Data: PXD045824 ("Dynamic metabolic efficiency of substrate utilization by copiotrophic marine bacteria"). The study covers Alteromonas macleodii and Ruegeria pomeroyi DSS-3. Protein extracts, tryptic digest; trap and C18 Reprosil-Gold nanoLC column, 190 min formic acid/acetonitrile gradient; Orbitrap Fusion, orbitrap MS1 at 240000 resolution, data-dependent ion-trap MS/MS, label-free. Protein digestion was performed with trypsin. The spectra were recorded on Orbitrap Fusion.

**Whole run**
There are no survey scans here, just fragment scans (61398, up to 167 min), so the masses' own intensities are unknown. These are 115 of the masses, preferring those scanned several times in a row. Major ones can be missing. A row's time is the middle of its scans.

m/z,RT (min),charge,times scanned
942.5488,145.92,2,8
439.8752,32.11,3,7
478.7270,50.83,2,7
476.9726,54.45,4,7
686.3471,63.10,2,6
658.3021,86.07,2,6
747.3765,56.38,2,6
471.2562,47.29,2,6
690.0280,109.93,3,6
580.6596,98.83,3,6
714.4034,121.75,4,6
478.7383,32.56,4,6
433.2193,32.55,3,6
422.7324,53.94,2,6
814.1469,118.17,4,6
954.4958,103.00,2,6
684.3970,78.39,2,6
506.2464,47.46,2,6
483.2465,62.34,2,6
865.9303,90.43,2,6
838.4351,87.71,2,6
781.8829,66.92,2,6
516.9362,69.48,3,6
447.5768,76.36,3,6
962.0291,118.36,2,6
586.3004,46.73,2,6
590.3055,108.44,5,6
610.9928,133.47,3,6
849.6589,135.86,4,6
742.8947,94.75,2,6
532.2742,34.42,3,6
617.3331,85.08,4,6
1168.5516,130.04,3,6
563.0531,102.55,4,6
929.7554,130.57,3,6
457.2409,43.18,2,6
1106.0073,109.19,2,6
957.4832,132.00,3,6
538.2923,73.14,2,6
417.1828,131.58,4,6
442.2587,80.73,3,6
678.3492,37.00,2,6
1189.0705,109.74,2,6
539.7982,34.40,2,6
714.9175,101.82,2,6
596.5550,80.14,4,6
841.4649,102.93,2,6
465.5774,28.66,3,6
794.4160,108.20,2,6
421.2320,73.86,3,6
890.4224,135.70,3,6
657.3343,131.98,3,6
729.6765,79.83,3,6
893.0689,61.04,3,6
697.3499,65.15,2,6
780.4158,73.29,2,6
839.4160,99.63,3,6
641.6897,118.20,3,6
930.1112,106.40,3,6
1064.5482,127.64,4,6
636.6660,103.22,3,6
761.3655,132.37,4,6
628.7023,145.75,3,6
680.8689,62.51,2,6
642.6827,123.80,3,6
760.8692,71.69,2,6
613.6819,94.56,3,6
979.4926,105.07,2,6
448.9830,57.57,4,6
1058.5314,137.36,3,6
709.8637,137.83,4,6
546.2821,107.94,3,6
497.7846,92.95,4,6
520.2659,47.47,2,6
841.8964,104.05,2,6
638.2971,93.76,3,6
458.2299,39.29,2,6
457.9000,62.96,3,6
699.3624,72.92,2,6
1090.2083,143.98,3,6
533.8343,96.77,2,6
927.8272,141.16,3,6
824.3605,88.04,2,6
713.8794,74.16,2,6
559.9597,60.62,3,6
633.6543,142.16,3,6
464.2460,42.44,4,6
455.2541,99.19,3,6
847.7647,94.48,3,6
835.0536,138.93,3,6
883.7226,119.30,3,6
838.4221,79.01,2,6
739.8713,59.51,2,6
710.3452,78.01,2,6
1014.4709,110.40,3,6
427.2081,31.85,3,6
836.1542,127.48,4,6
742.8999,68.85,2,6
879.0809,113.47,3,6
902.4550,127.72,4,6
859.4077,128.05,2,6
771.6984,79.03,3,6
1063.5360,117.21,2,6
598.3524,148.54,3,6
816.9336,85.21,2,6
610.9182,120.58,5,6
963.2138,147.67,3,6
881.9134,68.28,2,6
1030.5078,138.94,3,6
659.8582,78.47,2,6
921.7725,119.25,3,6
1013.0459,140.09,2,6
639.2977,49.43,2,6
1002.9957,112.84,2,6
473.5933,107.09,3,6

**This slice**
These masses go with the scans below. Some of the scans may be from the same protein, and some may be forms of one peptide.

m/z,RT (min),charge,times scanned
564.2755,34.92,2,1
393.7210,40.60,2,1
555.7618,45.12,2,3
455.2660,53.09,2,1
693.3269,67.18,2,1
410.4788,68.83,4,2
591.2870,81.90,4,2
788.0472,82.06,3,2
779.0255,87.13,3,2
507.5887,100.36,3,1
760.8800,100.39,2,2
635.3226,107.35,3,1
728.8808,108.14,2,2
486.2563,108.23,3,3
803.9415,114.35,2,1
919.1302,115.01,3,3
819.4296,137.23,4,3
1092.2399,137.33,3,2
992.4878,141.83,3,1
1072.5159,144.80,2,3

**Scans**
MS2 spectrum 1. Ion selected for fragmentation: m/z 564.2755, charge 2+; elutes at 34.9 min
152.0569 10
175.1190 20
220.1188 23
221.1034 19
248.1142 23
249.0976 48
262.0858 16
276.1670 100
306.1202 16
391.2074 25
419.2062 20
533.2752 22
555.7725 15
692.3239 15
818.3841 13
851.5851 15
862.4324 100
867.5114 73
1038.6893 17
Candidate: QHGLVSDDTR
Conf.: high
Source protein: Glucose-6-phosphate 1-dehydrogenase (zwf-1, Q5LRS7)
Identified fragments: 276.1670: y2 | 862.4324: y8 | 249.0976: b2-17 | 248.1142: b2-18 | 419.2062: b4-17 | 175.1190: y1 | 306.1202: b3-17 | 692.3239: y6 | 555.7725: prec-17^2

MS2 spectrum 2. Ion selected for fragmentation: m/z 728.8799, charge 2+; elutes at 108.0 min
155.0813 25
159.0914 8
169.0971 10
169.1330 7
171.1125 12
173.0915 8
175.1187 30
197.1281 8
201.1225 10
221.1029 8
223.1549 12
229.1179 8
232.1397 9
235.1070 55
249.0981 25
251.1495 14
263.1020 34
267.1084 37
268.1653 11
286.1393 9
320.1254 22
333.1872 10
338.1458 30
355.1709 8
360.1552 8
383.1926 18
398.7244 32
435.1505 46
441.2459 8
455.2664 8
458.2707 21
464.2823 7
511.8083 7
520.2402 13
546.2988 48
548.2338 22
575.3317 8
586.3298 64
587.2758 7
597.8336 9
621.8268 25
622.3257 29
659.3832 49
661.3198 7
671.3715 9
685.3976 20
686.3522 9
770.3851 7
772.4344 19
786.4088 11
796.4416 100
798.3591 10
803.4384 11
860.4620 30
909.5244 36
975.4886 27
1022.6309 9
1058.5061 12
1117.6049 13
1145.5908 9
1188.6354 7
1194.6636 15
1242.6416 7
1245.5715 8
Candidate: DFGDLIHINVTGR
Conf.: very high
Source protein: Polyhydroxyalkanoate depolymerase, intracellular (phaZ, Q5LTW9)
Identified fragments: 796.4416: y7 | 235.1070: a2 | 659.3832: y6 | 546.2988: y5 | 435.1505: b4 | 909.5244: y8 | 263.1020: b2 | 398.7244: y7^2 | 175.1187: y1 | 320.1254: b3 | 548.2338: b5 | 1194.6636: y11 | 251.1495: internal-IH | 520.2402: a5 | 223.1549: internal-IH-28 | 333.1872: y3 | 201.1225: internal-VT | 671.3715: y12^2 | 597.8336: y11^2 | 232.1397: y2 | 286.1393: internal-GDL | 229.1179: internal-DL | 455.2664: y8^2 | 511.8083: y9^2 | 661.3198: b6

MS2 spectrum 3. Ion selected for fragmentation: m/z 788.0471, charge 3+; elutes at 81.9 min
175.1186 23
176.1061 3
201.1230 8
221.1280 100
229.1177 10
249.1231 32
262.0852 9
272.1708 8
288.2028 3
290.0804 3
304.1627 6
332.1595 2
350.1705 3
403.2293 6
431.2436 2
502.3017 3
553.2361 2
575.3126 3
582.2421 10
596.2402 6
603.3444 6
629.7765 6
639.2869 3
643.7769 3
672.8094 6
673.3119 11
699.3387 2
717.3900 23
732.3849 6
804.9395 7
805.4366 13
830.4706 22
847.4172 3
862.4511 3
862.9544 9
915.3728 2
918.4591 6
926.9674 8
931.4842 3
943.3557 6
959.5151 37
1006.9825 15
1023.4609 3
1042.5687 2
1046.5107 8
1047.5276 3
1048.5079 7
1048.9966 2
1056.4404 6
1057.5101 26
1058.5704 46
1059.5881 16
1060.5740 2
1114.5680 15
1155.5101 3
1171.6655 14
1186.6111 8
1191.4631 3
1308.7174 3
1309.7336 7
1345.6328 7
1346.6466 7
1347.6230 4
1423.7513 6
Candidate: TFTC[Carbamidomethyl]EDGKDHLVEINTVVER
Conf.: very high
Source protein: Polyhydroxyalkanoate depolymerase, intracellular (phaZ, Q5LTW9)
Identified fragments: 221.1280: a2 | 959.5151: y8 | 249.1231: b2 | 1057.5101: y18^2 | 175.1186: y1 | 717.3900: y6 | 830.4706: y7 | 1006.9825: y17^2 | 1171.6655: y10 | 805.4366: y14^2 M+1 | 229.1177: internal-VE | 262.0852: internal-TC[Carbamidomethyl] | 926.9674: y16^2 | 201.1230: internal-TV | 804.9395: y14^2 | 1048.5079: y18-18^2 | 603.3444: y5 | 918.4591: y16-17^2 | 304.1627: y2 | 403.2293: y3 | 596.2402: b10^2 | 1423.7513: y12 | 862.4511: y15^2 | 643.7769: b11-18^2 | 1308.7174: y11 | 290.0804: internal-C[Carbamidomethyl]E | 350.1705: b3 | 1191.4631: b10 | 502.3017: y4 | 1048.9966: y18-17^2 | 332.1595: b3-18

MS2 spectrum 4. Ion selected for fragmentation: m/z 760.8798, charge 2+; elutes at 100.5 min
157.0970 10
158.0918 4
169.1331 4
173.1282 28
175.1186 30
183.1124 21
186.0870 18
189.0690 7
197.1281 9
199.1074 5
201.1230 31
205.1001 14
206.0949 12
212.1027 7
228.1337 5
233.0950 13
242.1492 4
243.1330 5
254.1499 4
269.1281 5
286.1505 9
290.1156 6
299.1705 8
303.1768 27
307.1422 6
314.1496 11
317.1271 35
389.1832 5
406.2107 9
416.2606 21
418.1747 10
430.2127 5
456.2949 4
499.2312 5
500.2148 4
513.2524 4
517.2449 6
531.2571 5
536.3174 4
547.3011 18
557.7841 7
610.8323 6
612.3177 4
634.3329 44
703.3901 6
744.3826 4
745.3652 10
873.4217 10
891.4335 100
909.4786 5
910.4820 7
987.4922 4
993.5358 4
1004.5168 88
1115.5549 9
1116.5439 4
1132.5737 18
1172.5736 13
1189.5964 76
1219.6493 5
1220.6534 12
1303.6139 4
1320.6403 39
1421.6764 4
Candidate: VTMGQLEQSMIQR
Conf.: very high
Source protein: Polyhydroxyalkanoate depolymerase, intracellular (phaZ, Q5LTW9)
Identified fragments: 891.4335: y7 | 1004.5168: y8 | 1189.5964: y10 | 634.3329: y5 | 1320.6403: y11 | 317.1271: internal-MGQ | 201.1230: b2 | 175.1186: y1 | 173.1282: a2 | 303.1768: y2 | 183.1124: b2-18 | 416.2606: y3 | 1132.5737: y9 | 186.0870: internal-GQ | 547.3011: y4 | 205.1001: internal-TM-28 | 1172.5736: y10-17 | 233.0950: internal-TM | 314.1496: b3-18 | 873.4217: y7-18 | 745.3652: y6-17 | 418.1747: internal-TMGQ | 286.1505: y2-17 | 1115.5549: y9-17 | 299.1705: internal-GQL | 557.7841: y9-18^2 | 189.0690: internal-MG | 517.2449: b5 | 290.1156: internal-TMG | 389.1832: b4 | 430.2127: internal-MGQL | 499.2312: b5-18 | 243.1330: internal-LE | 242.1492: internal-QL | 1421.6764: y12 | 987.4922: y8-17 | 158.0918: y1-17 | 744.3826: y6-18 | 612.3177: b6-18 | 500.2148: b5-17 | 1303.6139: y11-17

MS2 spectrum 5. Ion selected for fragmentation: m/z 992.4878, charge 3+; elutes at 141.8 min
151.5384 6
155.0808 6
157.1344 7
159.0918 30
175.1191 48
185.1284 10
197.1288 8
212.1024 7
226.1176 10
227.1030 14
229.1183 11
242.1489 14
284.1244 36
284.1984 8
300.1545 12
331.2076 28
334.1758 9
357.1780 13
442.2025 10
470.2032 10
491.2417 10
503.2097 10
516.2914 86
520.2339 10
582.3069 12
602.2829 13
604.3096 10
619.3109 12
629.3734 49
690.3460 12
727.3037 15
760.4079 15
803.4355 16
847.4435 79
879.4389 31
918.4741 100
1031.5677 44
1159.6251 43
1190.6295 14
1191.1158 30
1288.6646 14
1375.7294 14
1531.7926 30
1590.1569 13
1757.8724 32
Candidate: QLDYVALDATQPEGWEQLASMLGQGVR
Conf.: very high
Source protein: Glucose-6-phosphate 1-dehydrogenase (zwf-1, Q5LRS7)
Identified fragments: 918.4741: b8 | 516.2914: y5 | 847.4435: y8 | 629.3734: y6 | 175.1191: y1 | 1031.5677: y10 | 1159.6251: y11 | 284.1244: internal-PEG | 1757.8724: y16 | 879.4389: y16^2 | 1531.7926: y14 | 159.0918: imm. W | 331.2076: y3 | 803.4355: b7 | 727.3037: internal-PEGWEQ | 760.4079: y7 | 227.1030: internal-PE | 1288.6646: y12 | 242.1489: b2 | 357.1780: b3 | 602.2829: b5-17 | 619.3109: b5 | 690.3460: b6 | 300.1545: internal-ALD | 229.1183: internal-LD | 520.2339: b4 | 470.2032: internal-PEGW | 226.1176: internal-QP | 185.1284: internal-AL | 503.2097: b4-17 | 334.1758: internal-YVA | 284.1984: internal-VAL | 157.1344: internal-AL-28

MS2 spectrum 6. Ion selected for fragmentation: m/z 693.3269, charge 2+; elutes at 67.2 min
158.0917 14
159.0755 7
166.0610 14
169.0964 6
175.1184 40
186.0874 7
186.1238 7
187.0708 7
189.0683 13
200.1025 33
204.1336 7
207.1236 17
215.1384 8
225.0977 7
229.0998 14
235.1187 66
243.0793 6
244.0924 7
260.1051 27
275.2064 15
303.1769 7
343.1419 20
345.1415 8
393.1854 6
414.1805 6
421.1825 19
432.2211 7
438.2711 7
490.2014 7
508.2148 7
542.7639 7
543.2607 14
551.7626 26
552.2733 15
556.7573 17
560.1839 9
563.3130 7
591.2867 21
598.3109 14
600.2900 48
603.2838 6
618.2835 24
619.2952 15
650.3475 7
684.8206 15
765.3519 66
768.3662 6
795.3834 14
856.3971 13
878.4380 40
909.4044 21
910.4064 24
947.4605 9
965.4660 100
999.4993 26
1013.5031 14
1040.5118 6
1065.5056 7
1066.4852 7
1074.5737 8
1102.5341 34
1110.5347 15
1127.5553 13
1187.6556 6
Candidate: DAPHSIFGEEAGR
Conf.: very high
Source protein: Glucose-6-phosphate 1-dehydrogenase (zwf-1, Q5LRS7)
Identified fragments: 965.4660: y9 | 235.1187: internal-PH | 765.3519: y7 | 600.2900: y11^2 | 175.1184: y1 | 878.4380: y8 | 1102.5341: y10 | 551.7626: y10^2 | 618.2835: y6 | 591.2867: y11-18^2 | 421.1825: b4 | 207.1236: internal-PH-28 | 158.0917: y1-17 | 947.4605: y9-18 | 159.0755: a2 | 187.0708: b2 | 508.2148: b5 | 432.2211: y4 | 542.7639: y10-18^2 | 303.1769: y3 | 225.0977: internal-HS | 490.2014: b5-18 | 393.1854: a4 | 603.2838: b6-18 | 768.3662: b7 | 169.0964: internal-AP

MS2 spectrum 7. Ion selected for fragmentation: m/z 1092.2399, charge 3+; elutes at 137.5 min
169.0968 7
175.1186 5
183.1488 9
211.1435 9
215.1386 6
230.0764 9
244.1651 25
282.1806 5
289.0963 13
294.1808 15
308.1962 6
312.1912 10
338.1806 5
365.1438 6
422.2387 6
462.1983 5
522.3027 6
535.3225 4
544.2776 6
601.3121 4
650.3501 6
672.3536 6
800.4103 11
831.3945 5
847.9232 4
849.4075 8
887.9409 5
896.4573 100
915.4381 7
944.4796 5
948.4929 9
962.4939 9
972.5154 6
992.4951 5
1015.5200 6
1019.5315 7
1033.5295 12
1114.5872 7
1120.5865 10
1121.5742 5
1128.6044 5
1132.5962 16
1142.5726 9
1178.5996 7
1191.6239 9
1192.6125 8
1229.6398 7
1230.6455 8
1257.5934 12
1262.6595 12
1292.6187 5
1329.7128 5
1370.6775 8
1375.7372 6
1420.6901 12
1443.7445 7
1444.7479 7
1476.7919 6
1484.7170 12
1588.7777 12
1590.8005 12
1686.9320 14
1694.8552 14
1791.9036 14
Candidate: ELGPDTHVIAVC[Carbamidomethyl]QPAPLTLAATAYLAELDPK
Conf.: very high
Source protein: Polyhydroxyalkanoate depolymerase, intracellular (phaZ, Q5LTW9)
Identified fragments: 244.1651: y2 | 1132.5962: b11 | 294.1808: internal-PLT-18 | 1686.9320: y16 | 1588.7777: b15 | 1262.6595: y12 | 1420.6901: b13 | 1033.5295: b10 | 312.1912: internal-PLT | 1120.5865: y10 | 948.4929: y8 | 1191.6239: y11 | 962.4939: b9 | 849.4075: b8 | 1019.5315: y9 | 1114.5872: b11-18 | 1476.7919: y14 | 1375.7372: y13 | 215.1386: a2 | 672.3536: y6 | 1015.5200: b10-18 | 944.4796: b9-18 | 1292.6187: b12 | 831.3945: b8-18 | 282.1806: internal-APL | 601.3121: y5
Probably mixed in: DGGYPPLNLDNIDFMALYR, 2+, precursor 1092.52. Ions: 175.1186: y1 | 230.0764: b3 | 338.1806: y2 | 522.3027: y4 | 800.4103: y6 | 915.4381: y7 | 1257.5934: y10 | 1370.6775: y11 | 1484.7170: y12 | 1694.8552: y14 | 1791.9036: y15

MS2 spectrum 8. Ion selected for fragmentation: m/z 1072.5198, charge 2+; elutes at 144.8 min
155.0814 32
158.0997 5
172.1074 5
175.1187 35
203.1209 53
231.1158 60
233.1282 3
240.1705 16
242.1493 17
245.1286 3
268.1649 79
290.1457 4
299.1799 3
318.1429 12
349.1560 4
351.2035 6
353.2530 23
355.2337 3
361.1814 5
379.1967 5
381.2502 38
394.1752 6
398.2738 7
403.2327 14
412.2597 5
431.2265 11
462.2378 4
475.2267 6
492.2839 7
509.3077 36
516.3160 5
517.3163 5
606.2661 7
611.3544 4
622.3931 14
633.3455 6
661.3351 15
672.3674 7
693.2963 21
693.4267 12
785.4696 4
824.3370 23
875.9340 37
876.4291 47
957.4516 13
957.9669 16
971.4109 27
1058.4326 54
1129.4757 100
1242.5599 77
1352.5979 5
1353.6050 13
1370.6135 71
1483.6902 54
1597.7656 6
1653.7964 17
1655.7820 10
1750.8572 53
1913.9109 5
Candidate: MVYPGLLQLASFMSMNADR
Conf.: very high
Source protein: Polyhydroxyalkanoate depolymerase, intracellular (phaZ, Q5LTW9)
Identified fragments: 1129.4757: y10 | 268.1649: internal-PGL | 1242.5599: y11 | 1370.6135: y12 | 231.1158: b2 | 1483.6902: y13 | 1058.4326: y9 | 203.1209: a2 | 1750.8572: y16 | 876.4291: y16^2 M+1 | 381.2502: internal-PGLL | 875.9340: y16^2 | 509.3077: internal-PGLLQ | 175.1187: y1 | 155.0814: internal-PG | 971.4109: y8 | 824.3370: y7 | 693.2963: y6 | 1653.7964: y15 | 242.1493: internal-LQ | 661.3351: b6 | 622.3931: internal-PGLLQL | 1353.6050: y12-17 | 957.4516: y17^2 | 318.1429: internal-YPG | 431.2265: internal-YPGL | 606.2661: y5 | 475.2267: y4 | 633.3455: a6 | 394.1752: b3 | 1913.9109: y17 | 1352.5979: y12-18 | 361.1814: y3 | 290.1457: y2 | 355.2337: internal-LLQ

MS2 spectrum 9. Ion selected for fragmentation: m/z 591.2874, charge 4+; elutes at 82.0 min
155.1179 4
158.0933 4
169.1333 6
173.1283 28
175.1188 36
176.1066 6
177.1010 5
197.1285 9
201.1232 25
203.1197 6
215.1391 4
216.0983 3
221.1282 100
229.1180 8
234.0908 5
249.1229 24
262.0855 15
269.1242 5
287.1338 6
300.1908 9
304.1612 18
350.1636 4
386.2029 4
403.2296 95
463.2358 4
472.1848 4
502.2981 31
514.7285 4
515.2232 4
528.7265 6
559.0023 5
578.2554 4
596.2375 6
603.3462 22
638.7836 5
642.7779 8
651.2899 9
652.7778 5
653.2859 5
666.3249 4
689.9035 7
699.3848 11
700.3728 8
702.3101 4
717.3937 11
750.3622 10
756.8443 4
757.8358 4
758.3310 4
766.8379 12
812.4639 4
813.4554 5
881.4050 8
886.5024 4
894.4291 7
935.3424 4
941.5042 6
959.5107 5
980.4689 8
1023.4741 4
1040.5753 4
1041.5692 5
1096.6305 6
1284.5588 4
The same neutral mass as scan 3, at another charge and at about the same time. Shared peaks include scan 3's b10^2, y1, y2, y3, y4, y5, y6 and y8.
Candidate: TFTC[Carbamidomethyl]EDGKDHLVEINTVVER
Conf.: very high
Source protein: Polyhydroxyalkanoate depolymerase, intracellular (phaZ, Q5LTW9)
Identified fragments: 221.1282: a2 | 403.2296: y3 | 175.1188: y1 | 502.2981: y4 | 173.1283: internal-TV-28 | 201.1232: internal-TV | 249.1229: b2 | 603.3462: y5 | 304.1612: y2 | 262.0855: internal-TC[Carbamidomethyl] | 766.8379: b13^2 | 717.3937: y6 | 300.1908: internal-TVV | 229.1180: internal-VE | 287.1338: y2-17 | 941.5042: y8-18 | 596.2375: b10^2 | 959.5107: y8 | 652.7778: b11^2 | 234.0908: internal-TC[Carbamidomethyl]-28 | 758.3310: b13-17^2 | 1040.5753: y9-18 | 812.4639: y7-18 | 702.3101: b12^2 | 158.0933: y1-17 | 757.8358: b13-18^2 | 386.2029: y3-17 | 216.0983: internal-NT

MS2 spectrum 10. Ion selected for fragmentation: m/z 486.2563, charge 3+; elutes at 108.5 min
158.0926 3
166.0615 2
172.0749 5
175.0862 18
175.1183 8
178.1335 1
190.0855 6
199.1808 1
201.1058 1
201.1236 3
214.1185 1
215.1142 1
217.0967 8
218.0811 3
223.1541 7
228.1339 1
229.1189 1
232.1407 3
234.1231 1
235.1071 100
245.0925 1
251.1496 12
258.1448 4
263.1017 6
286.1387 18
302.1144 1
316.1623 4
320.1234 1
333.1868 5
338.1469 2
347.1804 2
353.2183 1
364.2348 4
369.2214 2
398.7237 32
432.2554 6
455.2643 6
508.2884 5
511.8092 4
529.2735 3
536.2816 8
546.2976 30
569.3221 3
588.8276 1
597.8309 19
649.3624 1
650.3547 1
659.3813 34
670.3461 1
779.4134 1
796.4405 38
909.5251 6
The same neutral mass as scan 2, in a different charge state. Recurring here: scan 2's y5, y6, y7, y7^2, y8, y8^2, y9^2 and y11^2.
Candidate: DFGDLIHINVTGR
Conf.: very high
Source protein: Polyhydroxyalkanoate depolymerase, intracellular (phaZ, Q5LTW9)
Identified fragments: 235.1071: a2 | 796.4405: y7 | 659.3813: y6 | 398.7237: y7^2 | 546.2976: y5 | 597.8309: y11^2 | 286.1387: internal-GDL | 251.1496: internal-IH | 175.1183: y1 | 223.1541: internal-IH-28 | 455.2643: y8^2 | 263.1017: b2 | 909.5251: y8 | 432.2554: y4 | 333.1868: y3 | 364.2348: internal-LIH | 511.8092: y9^2 | 258.1448: internal-VTG | 316.1623: y3-17 | 158.0926: y1-17 | 529.2735: y5-17 | 232.1407: y2 | 201.1236: internal-VT | 569.3221: y10^2 | 320.1234: b3 | 779.4134: y7-17 | 229.1189: internal-DL | 228.1339: internal-IN | 245.0925: b2-18 | 215.1142: y2-17 | 214.1185: internal-NV | 588.8276: y11-18^2 | 302.1144: b3-18

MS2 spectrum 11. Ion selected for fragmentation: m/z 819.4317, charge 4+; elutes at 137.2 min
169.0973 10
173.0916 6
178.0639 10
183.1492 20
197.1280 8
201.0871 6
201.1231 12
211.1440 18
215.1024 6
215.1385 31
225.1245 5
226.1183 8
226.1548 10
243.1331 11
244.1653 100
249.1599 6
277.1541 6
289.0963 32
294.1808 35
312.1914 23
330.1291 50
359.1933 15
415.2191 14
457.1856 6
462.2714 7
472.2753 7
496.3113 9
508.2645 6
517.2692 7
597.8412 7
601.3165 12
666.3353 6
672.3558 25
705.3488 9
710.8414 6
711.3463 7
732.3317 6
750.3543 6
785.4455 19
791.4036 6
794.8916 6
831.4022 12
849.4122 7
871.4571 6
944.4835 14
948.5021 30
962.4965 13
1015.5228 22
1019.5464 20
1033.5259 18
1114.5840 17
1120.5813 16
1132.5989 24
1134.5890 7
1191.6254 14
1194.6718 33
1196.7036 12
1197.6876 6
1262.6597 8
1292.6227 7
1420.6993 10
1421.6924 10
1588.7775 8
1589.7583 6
Same neutral mass as scan 7, in a different charge state and at about the same time. Recurring here: scan 7's y2, y5, y6, y8, y9, y10, y11 and y12.
Candidate: ELGPDTHVIAVC[Carbamidomethyl]QPAPLTLAATAYLAELDPK
Conf.: very high
Source protein: Polyhydroxyalkanoate depolymerase, intracellular (phaZ, Q5LTW9)
Identified fragments: 244.1653: y2 | 294.1808: internal-PLT-18 | 289.0963: internal-C[Carbamidomethyl]Q | 215.1385: a2 | 948.5021: y8 | 672.3558: y6 | 1132.5989: b11 | 312.1914: internal-PLT | 1015.5228: b10-18 | 183.1492: internal-PL-28 | 1019.5464: y9 | 785.4455: y7 | 1033.5259: b10 | 211.1440: internal-PL | 1114.5840: b11-18 | 1120.5813: y10 | 359.1933: y3 | 1191.6254: y11 | 944.4835: b9-18 | 962.4965: b9 | 601.3165: y5 | 831.4022: b8-18 | 243.1331: b2 | 1421.6924: b13 M+1 | 169.0973: internal-PA | 226.1548: y2-18 | 1420.6993: b13 | 496.3113: internal-PLTLA | 226.1183: internal-QP | 1262.6597: y12 | 1588.7775: b15 | 472.2753: y4 | 849.4122: b8 | 711.3463: b13^2 M+1 | 1292.6227: b12 | 517.2692: b10^2 | 710.8414: b13^2 | 508.2645: b10-18^2 | 457.1856: internal-C[Carbamidomethyl]QPA | 732.3317: b7-18 | 173.0916: internal-AT | 201.0871: internal-AE | 249.1599: internal-YL-28 | 277.1541: internal-YL | 794.8916: b15^2 | 750.3543: b7 | 225.1245: b2-18

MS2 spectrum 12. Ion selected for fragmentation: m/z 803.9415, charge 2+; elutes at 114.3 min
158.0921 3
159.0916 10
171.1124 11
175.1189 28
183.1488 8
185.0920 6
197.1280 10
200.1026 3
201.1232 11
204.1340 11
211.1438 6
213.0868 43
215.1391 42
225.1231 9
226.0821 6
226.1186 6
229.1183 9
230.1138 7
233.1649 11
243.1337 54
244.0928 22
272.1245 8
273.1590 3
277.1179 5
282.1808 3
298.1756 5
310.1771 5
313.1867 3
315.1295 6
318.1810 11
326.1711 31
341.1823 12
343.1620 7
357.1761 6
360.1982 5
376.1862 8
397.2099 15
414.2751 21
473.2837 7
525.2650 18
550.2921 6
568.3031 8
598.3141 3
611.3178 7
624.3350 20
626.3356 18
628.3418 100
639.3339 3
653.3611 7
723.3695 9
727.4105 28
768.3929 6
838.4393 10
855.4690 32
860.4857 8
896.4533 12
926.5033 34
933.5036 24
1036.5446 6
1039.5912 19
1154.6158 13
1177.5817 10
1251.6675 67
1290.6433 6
Candidate: ELLPDLAQVPGALDR
Conf.: very high
Source protein: Glucose-6-phosphate 1-dehydrogenase (zwf-1, Q5LRS7)
Identified fragments: 628.3418: y6 | 1251.6675: y12 | 243.1337: b2 | 213.0868: internal-PD | 215.1391: a2 | 926.5033: y9 | 855.4690: y8 | 326.1711: internal-LPD | 727.4105: y7 | 175.1189: y1 | 624.3350: internal-PDLAQV | 1039.5912: y10 | 525.2650: internal-PDLAQ | 626.3356: y12^2 | 397.2099: internal-PDLA | 1154.6158: y11 | 201.1232: internal-DL-28 | 838.4393: y8-17 | 197.1280: internal-VP | 225.1231: b2-18 | 229.1183: internal-DL | 183.1488: internal-LP-28 | 568.3031: b5 | 611.3178: y6-17 | 211.1438: internal-LP | 185.0920: internal-PD-28 | 357.1761: internal-GALD | 550.2921: b5-18 | 226.1186: internal-PGA | 313.1867: internal-LAQ | 158.0921: y1-17 | 200.1026: internal-AQ

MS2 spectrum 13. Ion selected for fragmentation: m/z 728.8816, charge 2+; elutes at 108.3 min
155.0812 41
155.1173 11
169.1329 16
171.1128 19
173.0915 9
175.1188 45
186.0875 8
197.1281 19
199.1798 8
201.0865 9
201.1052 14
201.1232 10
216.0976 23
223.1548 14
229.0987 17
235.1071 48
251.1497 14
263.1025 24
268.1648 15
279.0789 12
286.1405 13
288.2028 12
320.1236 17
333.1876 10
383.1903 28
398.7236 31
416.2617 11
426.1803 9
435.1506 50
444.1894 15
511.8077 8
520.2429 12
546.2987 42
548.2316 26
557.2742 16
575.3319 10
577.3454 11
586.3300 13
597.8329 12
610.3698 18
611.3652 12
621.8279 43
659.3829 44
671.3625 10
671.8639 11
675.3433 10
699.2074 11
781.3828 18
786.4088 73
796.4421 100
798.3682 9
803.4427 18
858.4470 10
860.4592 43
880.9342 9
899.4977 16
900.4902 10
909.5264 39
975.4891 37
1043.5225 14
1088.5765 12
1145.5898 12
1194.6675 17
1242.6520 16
The same neutral mass as scan 10, at another charge and at about the same time. Recurring here: that scan's y3, y5, y6, y7, y7^2, y8, y9^2 and y11^2.
Candidate: DFGDLIHINVTGR
Conf.: very high
Source protein: Polyhydroxyalkanoate depolymerase, intracellular (phaZ, Q5LTW9)
Identified fragments: 796.4421: y7 | 435.1506: b4 | 235.1071: a2 | 175.1188: y1 | 659.3829: y6 | 546.2987: y5 | 909.5264: y8 | 398.7236: y7^2 | 548.2316: b5 | 263.1025: b2 | 1194.6675: y11 | 320.1236: b3 | 286.1405: internal-GDL | 597.8329: y11^2 | 520.2429: a5 | 671.8639: y12^2 M+1 | 671.3625: y12^2 | 333.1876: y3 | 511.8077: y9^2

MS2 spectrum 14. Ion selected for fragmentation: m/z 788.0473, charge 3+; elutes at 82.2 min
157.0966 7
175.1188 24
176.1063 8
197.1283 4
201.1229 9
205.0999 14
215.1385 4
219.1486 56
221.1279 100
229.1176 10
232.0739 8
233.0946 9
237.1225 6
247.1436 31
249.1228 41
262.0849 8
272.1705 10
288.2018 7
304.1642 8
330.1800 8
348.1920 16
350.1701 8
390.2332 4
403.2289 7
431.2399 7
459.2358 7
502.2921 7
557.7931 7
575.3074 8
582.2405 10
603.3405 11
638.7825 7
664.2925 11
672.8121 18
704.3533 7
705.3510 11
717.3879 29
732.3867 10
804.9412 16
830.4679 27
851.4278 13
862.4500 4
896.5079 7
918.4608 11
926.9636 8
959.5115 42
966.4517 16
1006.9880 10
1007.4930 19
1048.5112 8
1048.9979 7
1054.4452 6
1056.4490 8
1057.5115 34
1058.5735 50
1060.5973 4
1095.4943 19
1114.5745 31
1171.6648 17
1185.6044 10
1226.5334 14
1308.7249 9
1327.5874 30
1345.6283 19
The same neutral mass as scan 9, at another charge and at about the same time. Shared peaks include that scan's b2, y1, y2, y3, y4, y5, y6 and y8.
Candidate: TFTC[Carbamidomethyl]EDGKDHLVEINTVVER
Conf.: very high
Source protein: Polyhydroxyalkanoate depolymerase, intracellular (phaZ, Q5LTW9)
Identified fragments: 221.1279: a2 | 1058.5735: y9 | 959.5115: y8 | 249.1228: b2 | 1057.5115: y18^2 | 717.3879: y6 | 830.4679: y7 | 175.1188: y1 | 1007.4930: y17^2 M+1 | 1171.6648: y10 | 804.9412: y14^2 | 918.4608: y16-17^2 | 603.3405: y5 | 229.1176: internal-VE | 1006.9880: y17^2 | 201.1229: internal-TV | 1308.7249: y11 | 1048.5112: y18-18^2 | 304.1642: y2 | 926.9636: y16^2 | 262.0849: internal-TC[Carbamidomethyl] | 350.1701: b3 | 502.2921: y4 | 403.2289: y3 | 1048.9979: y18-17^2 | 862.4500: y15^2
Probably mixed in: FVTMEDFENAKDK, 2+, precursor 787.36. Ions: 247.1436: b2 | 348.1920: b3 | 390.2332: y3 | 704.3533: y6 | 851.4278: y7 | 966.4517: y8 | 1095.4943: y9 | 1226.5334: y10 | 1327.5874: y11

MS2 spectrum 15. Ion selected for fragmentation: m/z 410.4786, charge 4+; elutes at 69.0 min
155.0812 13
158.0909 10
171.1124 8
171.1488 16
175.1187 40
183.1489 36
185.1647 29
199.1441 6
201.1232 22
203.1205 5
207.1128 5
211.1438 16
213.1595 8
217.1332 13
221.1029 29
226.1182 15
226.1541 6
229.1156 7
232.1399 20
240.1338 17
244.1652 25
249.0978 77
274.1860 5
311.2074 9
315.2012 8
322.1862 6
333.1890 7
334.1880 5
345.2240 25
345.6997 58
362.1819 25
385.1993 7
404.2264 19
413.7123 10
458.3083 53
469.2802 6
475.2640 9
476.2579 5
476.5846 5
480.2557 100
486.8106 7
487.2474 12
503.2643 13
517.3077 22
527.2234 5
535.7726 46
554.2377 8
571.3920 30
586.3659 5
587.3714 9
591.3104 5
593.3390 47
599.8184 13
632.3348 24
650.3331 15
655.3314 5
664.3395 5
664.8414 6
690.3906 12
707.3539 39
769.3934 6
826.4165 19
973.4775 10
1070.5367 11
Candidate: IVVEKPFGHDLASAR
Conf.: very high
Source protein: Glucose-6-phosphate 1-dehydrogenase (zwf-1, Q5LRS7)
Identified fragments: 535.7726: y10^2 | 175.1187: y1 | 185.1647: a2 | 632.3348: y6 | 517.3077: y5 | 404.2264: y4 | 826.4165: y8 | 599.8184: y11^2 | 487.2474: y9^2 | 1070.5367: y10 | 413.7123: y8^2 | 973.4775: y9 | 158.0909: y1-17 | 554.2377: internal-PFGHD | 213.1595: b2 | 333.1890: y3 | 385.1993: y7^2 | 664.8414: y12^2 M+1 | 769.3934: y7 | 476.2579: y13^3 | 664.3395: y12^2 | 655.3314: y12-18^2 | 591.3104: y11-17^2

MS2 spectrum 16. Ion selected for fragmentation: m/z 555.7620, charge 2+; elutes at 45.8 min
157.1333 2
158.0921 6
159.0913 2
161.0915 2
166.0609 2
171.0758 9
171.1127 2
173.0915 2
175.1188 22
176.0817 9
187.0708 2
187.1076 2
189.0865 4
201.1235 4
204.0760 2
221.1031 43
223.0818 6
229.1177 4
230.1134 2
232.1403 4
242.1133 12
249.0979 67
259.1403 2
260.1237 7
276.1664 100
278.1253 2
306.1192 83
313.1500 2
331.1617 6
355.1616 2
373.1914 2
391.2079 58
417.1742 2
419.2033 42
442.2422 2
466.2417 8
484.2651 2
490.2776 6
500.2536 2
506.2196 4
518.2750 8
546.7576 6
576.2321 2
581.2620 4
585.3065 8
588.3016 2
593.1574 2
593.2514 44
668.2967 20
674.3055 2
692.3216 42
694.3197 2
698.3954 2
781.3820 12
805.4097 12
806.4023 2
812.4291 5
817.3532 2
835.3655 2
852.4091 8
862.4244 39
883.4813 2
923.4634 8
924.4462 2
Relative to scan 1, the neutral mass is about 17.03 Da lighter. Shared peaks include that scan's y1, y2, y6 and y8.
Candidate: [Gln->pyro-Glu]-QHGLVSDDTR
Conf.: very high
Source protein: Glucose-6-phosphate 1-dehydrogenase (zwf-1, Q5LRS7)
Identified fragments: 276.1664: y2 | 306.1192: b3 | 249.0979: b2 | 391.2079: a4 | 593.2514: y5 | 221.1031: a2 | 692.3216: y6 | 419.2033: b4 | 862.4244: y8 | 175.1188: y1 | 805.4097: y7 | 518.2750: b5 | 158.0921: y1-17 | 490.2776: a5 | 546.7576: prec-18^2 | 506.2196: y4 | 259.1403: y2-17 | 171.1127: internal-GL | 187.1076: internal-VS | 278.1253: a3 | 674.3055: y6-18 | 817.3532: b8-18
Probably mixed in: STAAISDYQR, 2+, precursor 556.27. Ions: 189.0865: b2 | 260.1237: b3 | 331.1617: b4 | 466.2417: y3 | 668.2967: y5 | 781.3820: y6 | 923.4634: y8

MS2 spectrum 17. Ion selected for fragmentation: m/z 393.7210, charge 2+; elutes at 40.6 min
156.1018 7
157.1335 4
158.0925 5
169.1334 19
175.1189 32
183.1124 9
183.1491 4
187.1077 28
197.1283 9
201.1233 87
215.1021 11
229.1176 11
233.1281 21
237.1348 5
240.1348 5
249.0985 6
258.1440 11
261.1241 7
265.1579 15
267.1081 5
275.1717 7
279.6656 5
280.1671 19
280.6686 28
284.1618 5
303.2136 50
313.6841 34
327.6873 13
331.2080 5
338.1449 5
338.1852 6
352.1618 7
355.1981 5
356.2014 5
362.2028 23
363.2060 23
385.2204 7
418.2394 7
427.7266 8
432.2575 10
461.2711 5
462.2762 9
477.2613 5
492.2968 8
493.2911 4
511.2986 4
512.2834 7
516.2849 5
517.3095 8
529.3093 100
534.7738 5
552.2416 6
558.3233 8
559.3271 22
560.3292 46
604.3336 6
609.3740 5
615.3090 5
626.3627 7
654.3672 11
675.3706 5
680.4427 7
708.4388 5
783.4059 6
Candidate: DIPVSAGK
Conf.: moderate
Source protein: Polyhydroxyalkanoate depolymerase, intracellular (phaZ, Q5LTW9), if the peptide is right
Identified fragments: 201.1233: a2 | 187.1077: y2-17 | 362.2028: y4 | 229.1176: b2 | 258.1440: y3-17 | 558.3233: y6 | 275.1717: y3 | 279.6656: y6^2 | 355.1981: internal-PVSA | 284.1618: internal-PVS | 461.2711: y5
Probably mixed in: IDVAEHVDKR, 3+, precursor 394.55. Ions: 175.1189: y1 | 303.2136: y2 | 418.2394: y3 | 517.3095: y4 | 654.3672: y5 | 783.4059: y6

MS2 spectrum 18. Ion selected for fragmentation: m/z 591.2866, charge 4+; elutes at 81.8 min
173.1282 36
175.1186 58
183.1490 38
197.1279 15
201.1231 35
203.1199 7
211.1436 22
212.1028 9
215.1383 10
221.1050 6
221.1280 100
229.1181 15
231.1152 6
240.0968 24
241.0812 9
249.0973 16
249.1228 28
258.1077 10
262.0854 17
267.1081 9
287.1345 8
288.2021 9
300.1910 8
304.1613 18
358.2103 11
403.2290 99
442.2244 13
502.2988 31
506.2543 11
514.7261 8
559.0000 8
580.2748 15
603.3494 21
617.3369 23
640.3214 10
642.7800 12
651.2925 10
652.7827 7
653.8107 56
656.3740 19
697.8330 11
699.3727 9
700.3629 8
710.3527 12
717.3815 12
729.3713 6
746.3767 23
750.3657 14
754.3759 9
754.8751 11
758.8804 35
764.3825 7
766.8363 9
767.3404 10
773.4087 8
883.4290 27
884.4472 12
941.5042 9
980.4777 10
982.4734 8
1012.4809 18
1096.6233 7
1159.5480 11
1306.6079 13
Same neutral mass as scan 3, in a different charge state and at about the same time. Recurring here: that scan's b2, y1, y2, y3, y4, y5 and y6.
Candidate: TFTC[Carbamidomethyl]EDGKDHLVEINTVVER
Conf.: very high
Source protein: Polyhydroxyalkanoate depolymerase, intracellular (phaZ, Q5LTW9)
Identified fragments: 221.1280: a2 | 403.2290: y3 | 175.1186: y1 | 502.2988: y4 | 249.1228: b2 | 603.3494: y5 | 304.1613: y2 | 717.3815: y6 | 767.3404: b13^2 M+1 | 766.8363: b13^2 | 699.3727: y6-18 | 941.5042: y8-18 | 300.1910: internal-TVV | 287.1345: y2-17 | 700.3629: y6-17 | 652.7827: b11^2 | 231.1152: b2-18

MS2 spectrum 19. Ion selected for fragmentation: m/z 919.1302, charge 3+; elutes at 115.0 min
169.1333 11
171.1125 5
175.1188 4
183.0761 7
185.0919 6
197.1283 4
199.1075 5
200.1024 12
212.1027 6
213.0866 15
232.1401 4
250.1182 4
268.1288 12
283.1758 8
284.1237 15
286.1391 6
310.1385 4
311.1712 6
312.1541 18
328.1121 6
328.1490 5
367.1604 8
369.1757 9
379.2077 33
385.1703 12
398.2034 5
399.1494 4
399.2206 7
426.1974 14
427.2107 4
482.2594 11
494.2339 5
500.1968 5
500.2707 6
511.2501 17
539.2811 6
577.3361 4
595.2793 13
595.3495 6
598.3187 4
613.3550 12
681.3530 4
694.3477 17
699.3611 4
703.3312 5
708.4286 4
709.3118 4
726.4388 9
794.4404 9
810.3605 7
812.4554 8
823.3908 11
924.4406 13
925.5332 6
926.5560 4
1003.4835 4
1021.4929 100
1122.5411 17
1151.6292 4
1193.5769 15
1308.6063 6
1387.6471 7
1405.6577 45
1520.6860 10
Candidate: AQPSTLTLIGGPVDPDATPTEVTDFGR
Conf.: very high
Source protein: Polyhydroxyalkanoate depolymerase, intracellular (phaZ, Q5LTW9)
Identified fragments: 1021.4929: y9 | 1405.6577: y13 | 379.2077: y3 | 312.1541: internal-PVD | 511.2501: y9^2 | 1122.5411: y10 | 694.3477: y6 | 213.0866: internal-DP | 284.1237: internal-PDA | 1193.5769: y11 | 595.2793: y5 | 924.4406: y8 | 200.1024: b2 | 613.3550: internal-PSTLTL | 385.1703: internal-PDAT | 268.1288: internal-PST-18 | 169.1333: internal-PV-28 | 823.3908: y7 | 1520.6860: y14 | 369.1757: internal-GPVD | 794.4404: b8-18 | 812.4554: b8 | 367.1604: b4-17 | 183.0761: b2-17 | 399.2206: internal-PSTL | 1387.6471: y13-18 | 500.2707: internal-PSTLT | 328.1121: internal-DPD | 185.0919: internal-PS | 1308.6063: y12 | 212.1027: internal-GGP | 925.5332: b9 | 311.1712: internal-GGPV | 286.1391: internal-PST | 703.3312: y13^2 | 494.2339: y4 | 328.1490: internal-PTE | 199.1075: internal-TP | 171.1125: internal-IG | 232.1401: y2 | 175.1188: y1 | 1003.4835: y9-18 | 598.3187: b6 | 197.1283: internal-PV | 310.1385: internal-PTE-18 | 399.1494: internal-DPDA | 681.3530: b7-18 | 699.3611: b7

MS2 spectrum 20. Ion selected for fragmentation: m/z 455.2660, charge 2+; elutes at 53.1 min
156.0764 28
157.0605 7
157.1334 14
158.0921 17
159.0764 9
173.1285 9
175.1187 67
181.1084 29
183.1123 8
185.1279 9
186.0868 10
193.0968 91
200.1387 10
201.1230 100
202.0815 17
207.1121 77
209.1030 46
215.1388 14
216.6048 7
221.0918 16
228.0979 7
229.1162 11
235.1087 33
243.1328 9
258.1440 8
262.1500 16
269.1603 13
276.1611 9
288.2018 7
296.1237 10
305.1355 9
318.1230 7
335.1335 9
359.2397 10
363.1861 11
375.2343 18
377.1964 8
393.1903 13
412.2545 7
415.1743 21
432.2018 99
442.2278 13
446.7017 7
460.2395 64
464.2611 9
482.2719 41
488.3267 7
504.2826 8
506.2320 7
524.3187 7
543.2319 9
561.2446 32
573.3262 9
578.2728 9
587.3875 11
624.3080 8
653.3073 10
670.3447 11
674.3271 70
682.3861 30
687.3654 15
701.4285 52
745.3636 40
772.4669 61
Candidate: HANVLSIR
Conf.: very high
Source protein: Glucose-6-phosphate 1-dehydrogenase (zwf-1, Q5LRS7)
Identified fragments: 175.1187: y1 | 772.4669: y7 | 701.4285: y6 | 209.1030: b2 | 181.1084: a2 | 375.2343: y3 | 158.0921: y1-17 | 587.3875: y5 | 305.1355: b3-18 | 288.2018: y2
Probably mixed in: YALEPC[Carbamidomethyl]R, 2+, precursor 454.72. Ions: 235.1087: b2 | 432.2018: y3 | 561.2446: y4 | 674.3271: y5 | 745.3636: y6

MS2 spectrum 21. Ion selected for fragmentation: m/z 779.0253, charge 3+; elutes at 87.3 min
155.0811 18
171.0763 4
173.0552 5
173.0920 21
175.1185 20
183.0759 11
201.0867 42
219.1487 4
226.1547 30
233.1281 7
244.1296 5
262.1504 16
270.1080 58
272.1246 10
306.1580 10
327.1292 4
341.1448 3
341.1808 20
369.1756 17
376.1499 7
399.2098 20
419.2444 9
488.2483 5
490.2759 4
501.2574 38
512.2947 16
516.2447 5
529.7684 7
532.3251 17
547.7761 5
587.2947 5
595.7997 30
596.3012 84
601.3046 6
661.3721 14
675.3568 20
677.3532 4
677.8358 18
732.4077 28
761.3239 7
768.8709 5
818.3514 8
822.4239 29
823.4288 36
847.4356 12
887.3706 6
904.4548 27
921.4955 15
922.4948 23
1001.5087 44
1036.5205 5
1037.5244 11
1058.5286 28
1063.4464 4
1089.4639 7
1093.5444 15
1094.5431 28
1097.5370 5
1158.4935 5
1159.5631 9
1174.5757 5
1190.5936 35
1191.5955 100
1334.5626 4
Candidate: GDVPKPYDC[Carbamidomethyl]GSTGPGDAELLMR
Conf.: very high
Source protein: Glucose-6-phosphate 1-dehydrogenase (zwf-1, Q5LRS7)
Identified fragments: 270.1080: internal-PGD | 1001.5087: y9 | 501.2574: y9^2 | 1058.5286: y10 | 732.4077: y6 | 904.4548: y8 | 175.1185: y1 | 341.1808: a4 | 532.3251: y4 | 369.1756: b4 | 661.3721: y5 | 847.4356: y7 | 306.1580: y2 | 272.1246: b3 | 1159.5631: y11 | 419.2444: y3 | 529.7684: y10^2 | 1089.4639: b10 | 376.1499: internal-PYD | 761.3239: internal-PKPYDC[Carbamidomethyl] | 244.1296: a3 | 173.0552: b2 | 1158.4935: b11-18 | 327.1292: internal-GPGD | 1334.5626: b13 | 341.1448: internal-PGDA

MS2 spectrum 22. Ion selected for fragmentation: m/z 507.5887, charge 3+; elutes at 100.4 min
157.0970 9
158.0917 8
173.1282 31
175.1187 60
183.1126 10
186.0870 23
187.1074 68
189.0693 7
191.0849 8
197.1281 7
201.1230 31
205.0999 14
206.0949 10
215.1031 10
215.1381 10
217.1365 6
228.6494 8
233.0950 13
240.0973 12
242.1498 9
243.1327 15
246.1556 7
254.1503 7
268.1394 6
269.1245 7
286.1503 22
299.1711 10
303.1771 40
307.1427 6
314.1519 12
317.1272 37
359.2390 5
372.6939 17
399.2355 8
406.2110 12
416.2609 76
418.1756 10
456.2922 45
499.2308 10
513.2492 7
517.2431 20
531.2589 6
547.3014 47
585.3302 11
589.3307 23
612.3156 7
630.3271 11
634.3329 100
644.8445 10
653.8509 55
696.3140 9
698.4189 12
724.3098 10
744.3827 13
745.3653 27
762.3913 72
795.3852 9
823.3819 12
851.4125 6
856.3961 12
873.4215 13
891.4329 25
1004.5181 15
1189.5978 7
Same neutral mass as scan 4, at another charge and at about the same time. The peaks in common include scan 4's y1, y2, y3, y4, y5, y7, y8 and y10.
Candidate: VTMGQLEQSMIQR
Conf.: very high
Source protein: Polyhydroxyalkanoate depolymerase, intracellular (phaZ, Q5LTW9)
Identified fragments: 634.3329: y5 | 416.2609: y3 | 762.3913: y6 | 175.1187: y1 | 547.3014: y4 | 303.1771: y2 | 317.1272: internal-MGQ | 173.1282: a2 | 201.1230: b2 | 745.3653: y6-17 | 891.4329: y7 | 186.0870: internal-GQ | 286.1503: y2-17 | 517.2431: b5 | 372.6939: y6-18^2 | 243.1327: internal-LE | 1004.5181: y8 | 205.0999: internal-TM-28 | 744.3827: y6-18 | 873.4215: y7-18 | 233.0950: internal-TM | 314.1519: b3-18 | 630.3271: b6 | 418.1756: internal-TMGQ | 299.1711: internal-GQL | 183.1126: b2-18 | 499.2308: b5-18 | 215.1381: internal-LE-28 | 242.1498: internal-QL | 158.0917: y1-17 | 399.2355: y3-17 | 612.3156: b6-18 | 1189.5978: y10 | 189.0693: internal-MG

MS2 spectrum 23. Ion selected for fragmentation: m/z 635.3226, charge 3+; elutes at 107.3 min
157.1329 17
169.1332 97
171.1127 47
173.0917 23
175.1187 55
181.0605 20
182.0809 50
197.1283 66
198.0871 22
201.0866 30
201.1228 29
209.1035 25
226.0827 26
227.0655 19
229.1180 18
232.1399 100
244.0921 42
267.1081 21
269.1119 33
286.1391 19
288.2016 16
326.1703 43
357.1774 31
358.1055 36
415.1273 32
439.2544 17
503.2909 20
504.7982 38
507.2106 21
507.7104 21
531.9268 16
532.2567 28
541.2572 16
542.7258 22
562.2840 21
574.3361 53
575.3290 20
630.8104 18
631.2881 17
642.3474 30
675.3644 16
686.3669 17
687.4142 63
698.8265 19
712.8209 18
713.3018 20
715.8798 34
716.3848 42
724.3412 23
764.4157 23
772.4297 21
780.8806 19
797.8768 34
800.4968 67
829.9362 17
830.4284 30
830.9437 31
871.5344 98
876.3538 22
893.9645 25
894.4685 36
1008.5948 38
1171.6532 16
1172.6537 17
Candidate: QDMGVEAYHALIAQSLR picked at isotope +2
Conf.: very high
Source protein: Glucose-6-phosphate 1-dehydrogenase (zwf-1, Q5LRS7)
Identified fragments: 871.5344: y8 | 800.4968: y7 | 687.4142: y6 | 175.1187: y1 | 574.3361: y5 | 244.0921: b2 | 504.7982: y9^2 | 1008.5948: y9 | 358.1055: b3-17 | 415.1273: b4-17 | 357.1774: internal-GVEA | 226.0827: b2-18 | 764.4157: y14^2 | 876.3538: b8-18 | 542.7258: b10-18^2 | 507.7104: b9-18^2 M+1 | 507.2106: b9-18^2 | 503.2909: y4 | 286.1391: internal-GVE | 227.0655: b2-17 | 829.9362: y15^2 | 686.3669: y12^2 | 1172.6537: y10 M+1 | 1171.6532: y10 | 288.2016: y2

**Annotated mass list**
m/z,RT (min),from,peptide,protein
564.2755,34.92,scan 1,QHGLVSDDTR,zwf-1
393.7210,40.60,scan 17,DIPVSAGK (uncertain),"phaZ, if the peptide is right"
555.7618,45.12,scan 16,[Gln->pyro-Glu]-QHGLVSDDTR,zwf-1
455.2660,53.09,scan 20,HANVLSIR,zwf-1
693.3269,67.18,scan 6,DAPHSIFGEEAGR,zwf-1
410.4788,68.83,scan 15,IVVEKPFGHDLASAR,zwf-1
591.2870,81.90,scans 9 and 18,TFTC[Carbamidomethyl]EDGKDHLVEINTVVER,phaZ
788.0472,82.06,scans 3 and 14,TFTC[Carbamidomethyl]EDGKDHLVEINTVVER,phaZ
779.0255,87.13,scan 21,GDVPKPYDC[Carbamidomethyl]GSTGPGDAELLMR,zwf-1
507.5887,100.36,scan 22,VTMGQLEQSMIQR,phaZ
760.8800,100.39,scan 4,VTMGQLEQSMIQR,phaZ
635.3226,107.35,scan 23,QDMGVEAYHALIAQSLR picked at isotope +2,zwf-1
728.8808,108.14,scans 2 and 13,DFGDLIHINVTGR,phaZ
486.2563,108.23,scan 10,DFGDLIHINVTGR,phaZ
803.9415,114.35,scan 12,ELLPDLAQVPGALDR,zwf-1
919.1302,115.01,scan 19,AQPSTLTLIGGPVDPDATPTEVTDFGR,phaZ
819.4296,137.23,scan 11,ELGPDTHVIAVC[Carbamidomethyl]QPAPLTLAATAYLAELDPK,phaZ
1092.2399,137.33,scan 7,ELGPDTHVIAVC[Carbamidomethyl]QPAPLTLAATAYLAELDPK,phaZ
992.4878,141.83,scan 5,QLDYVALDATQPEGWEQLASMLGQGVR,zwf-1
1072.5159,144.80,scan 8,MVYPGLLQLASFMSMNADR,phaZ

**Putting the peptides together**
- Scans 1, 5, 6, 12, 15, 16, 20, 21 and 23: 8 peptides of Glucose-6-phosphate 1-dehydrogenase (zwf-1, Q5LRS7). These scans cover residues 52-83, 87-113, 133-157, 347-367 and 453-474 of its 485 residues.
- Scans 2, 3, 4, 7, 8, 9, 10, 11, 13, 14, 18, 19 and 22: 6 peptides of Polyhydroxyalkanoate depolymerase, intracellular (phaZ, Q5LTW9). These scans cover residues 68-100, 167-224, 226-238 and 249-267 of its 424 residues. Scan 17 may belong here too.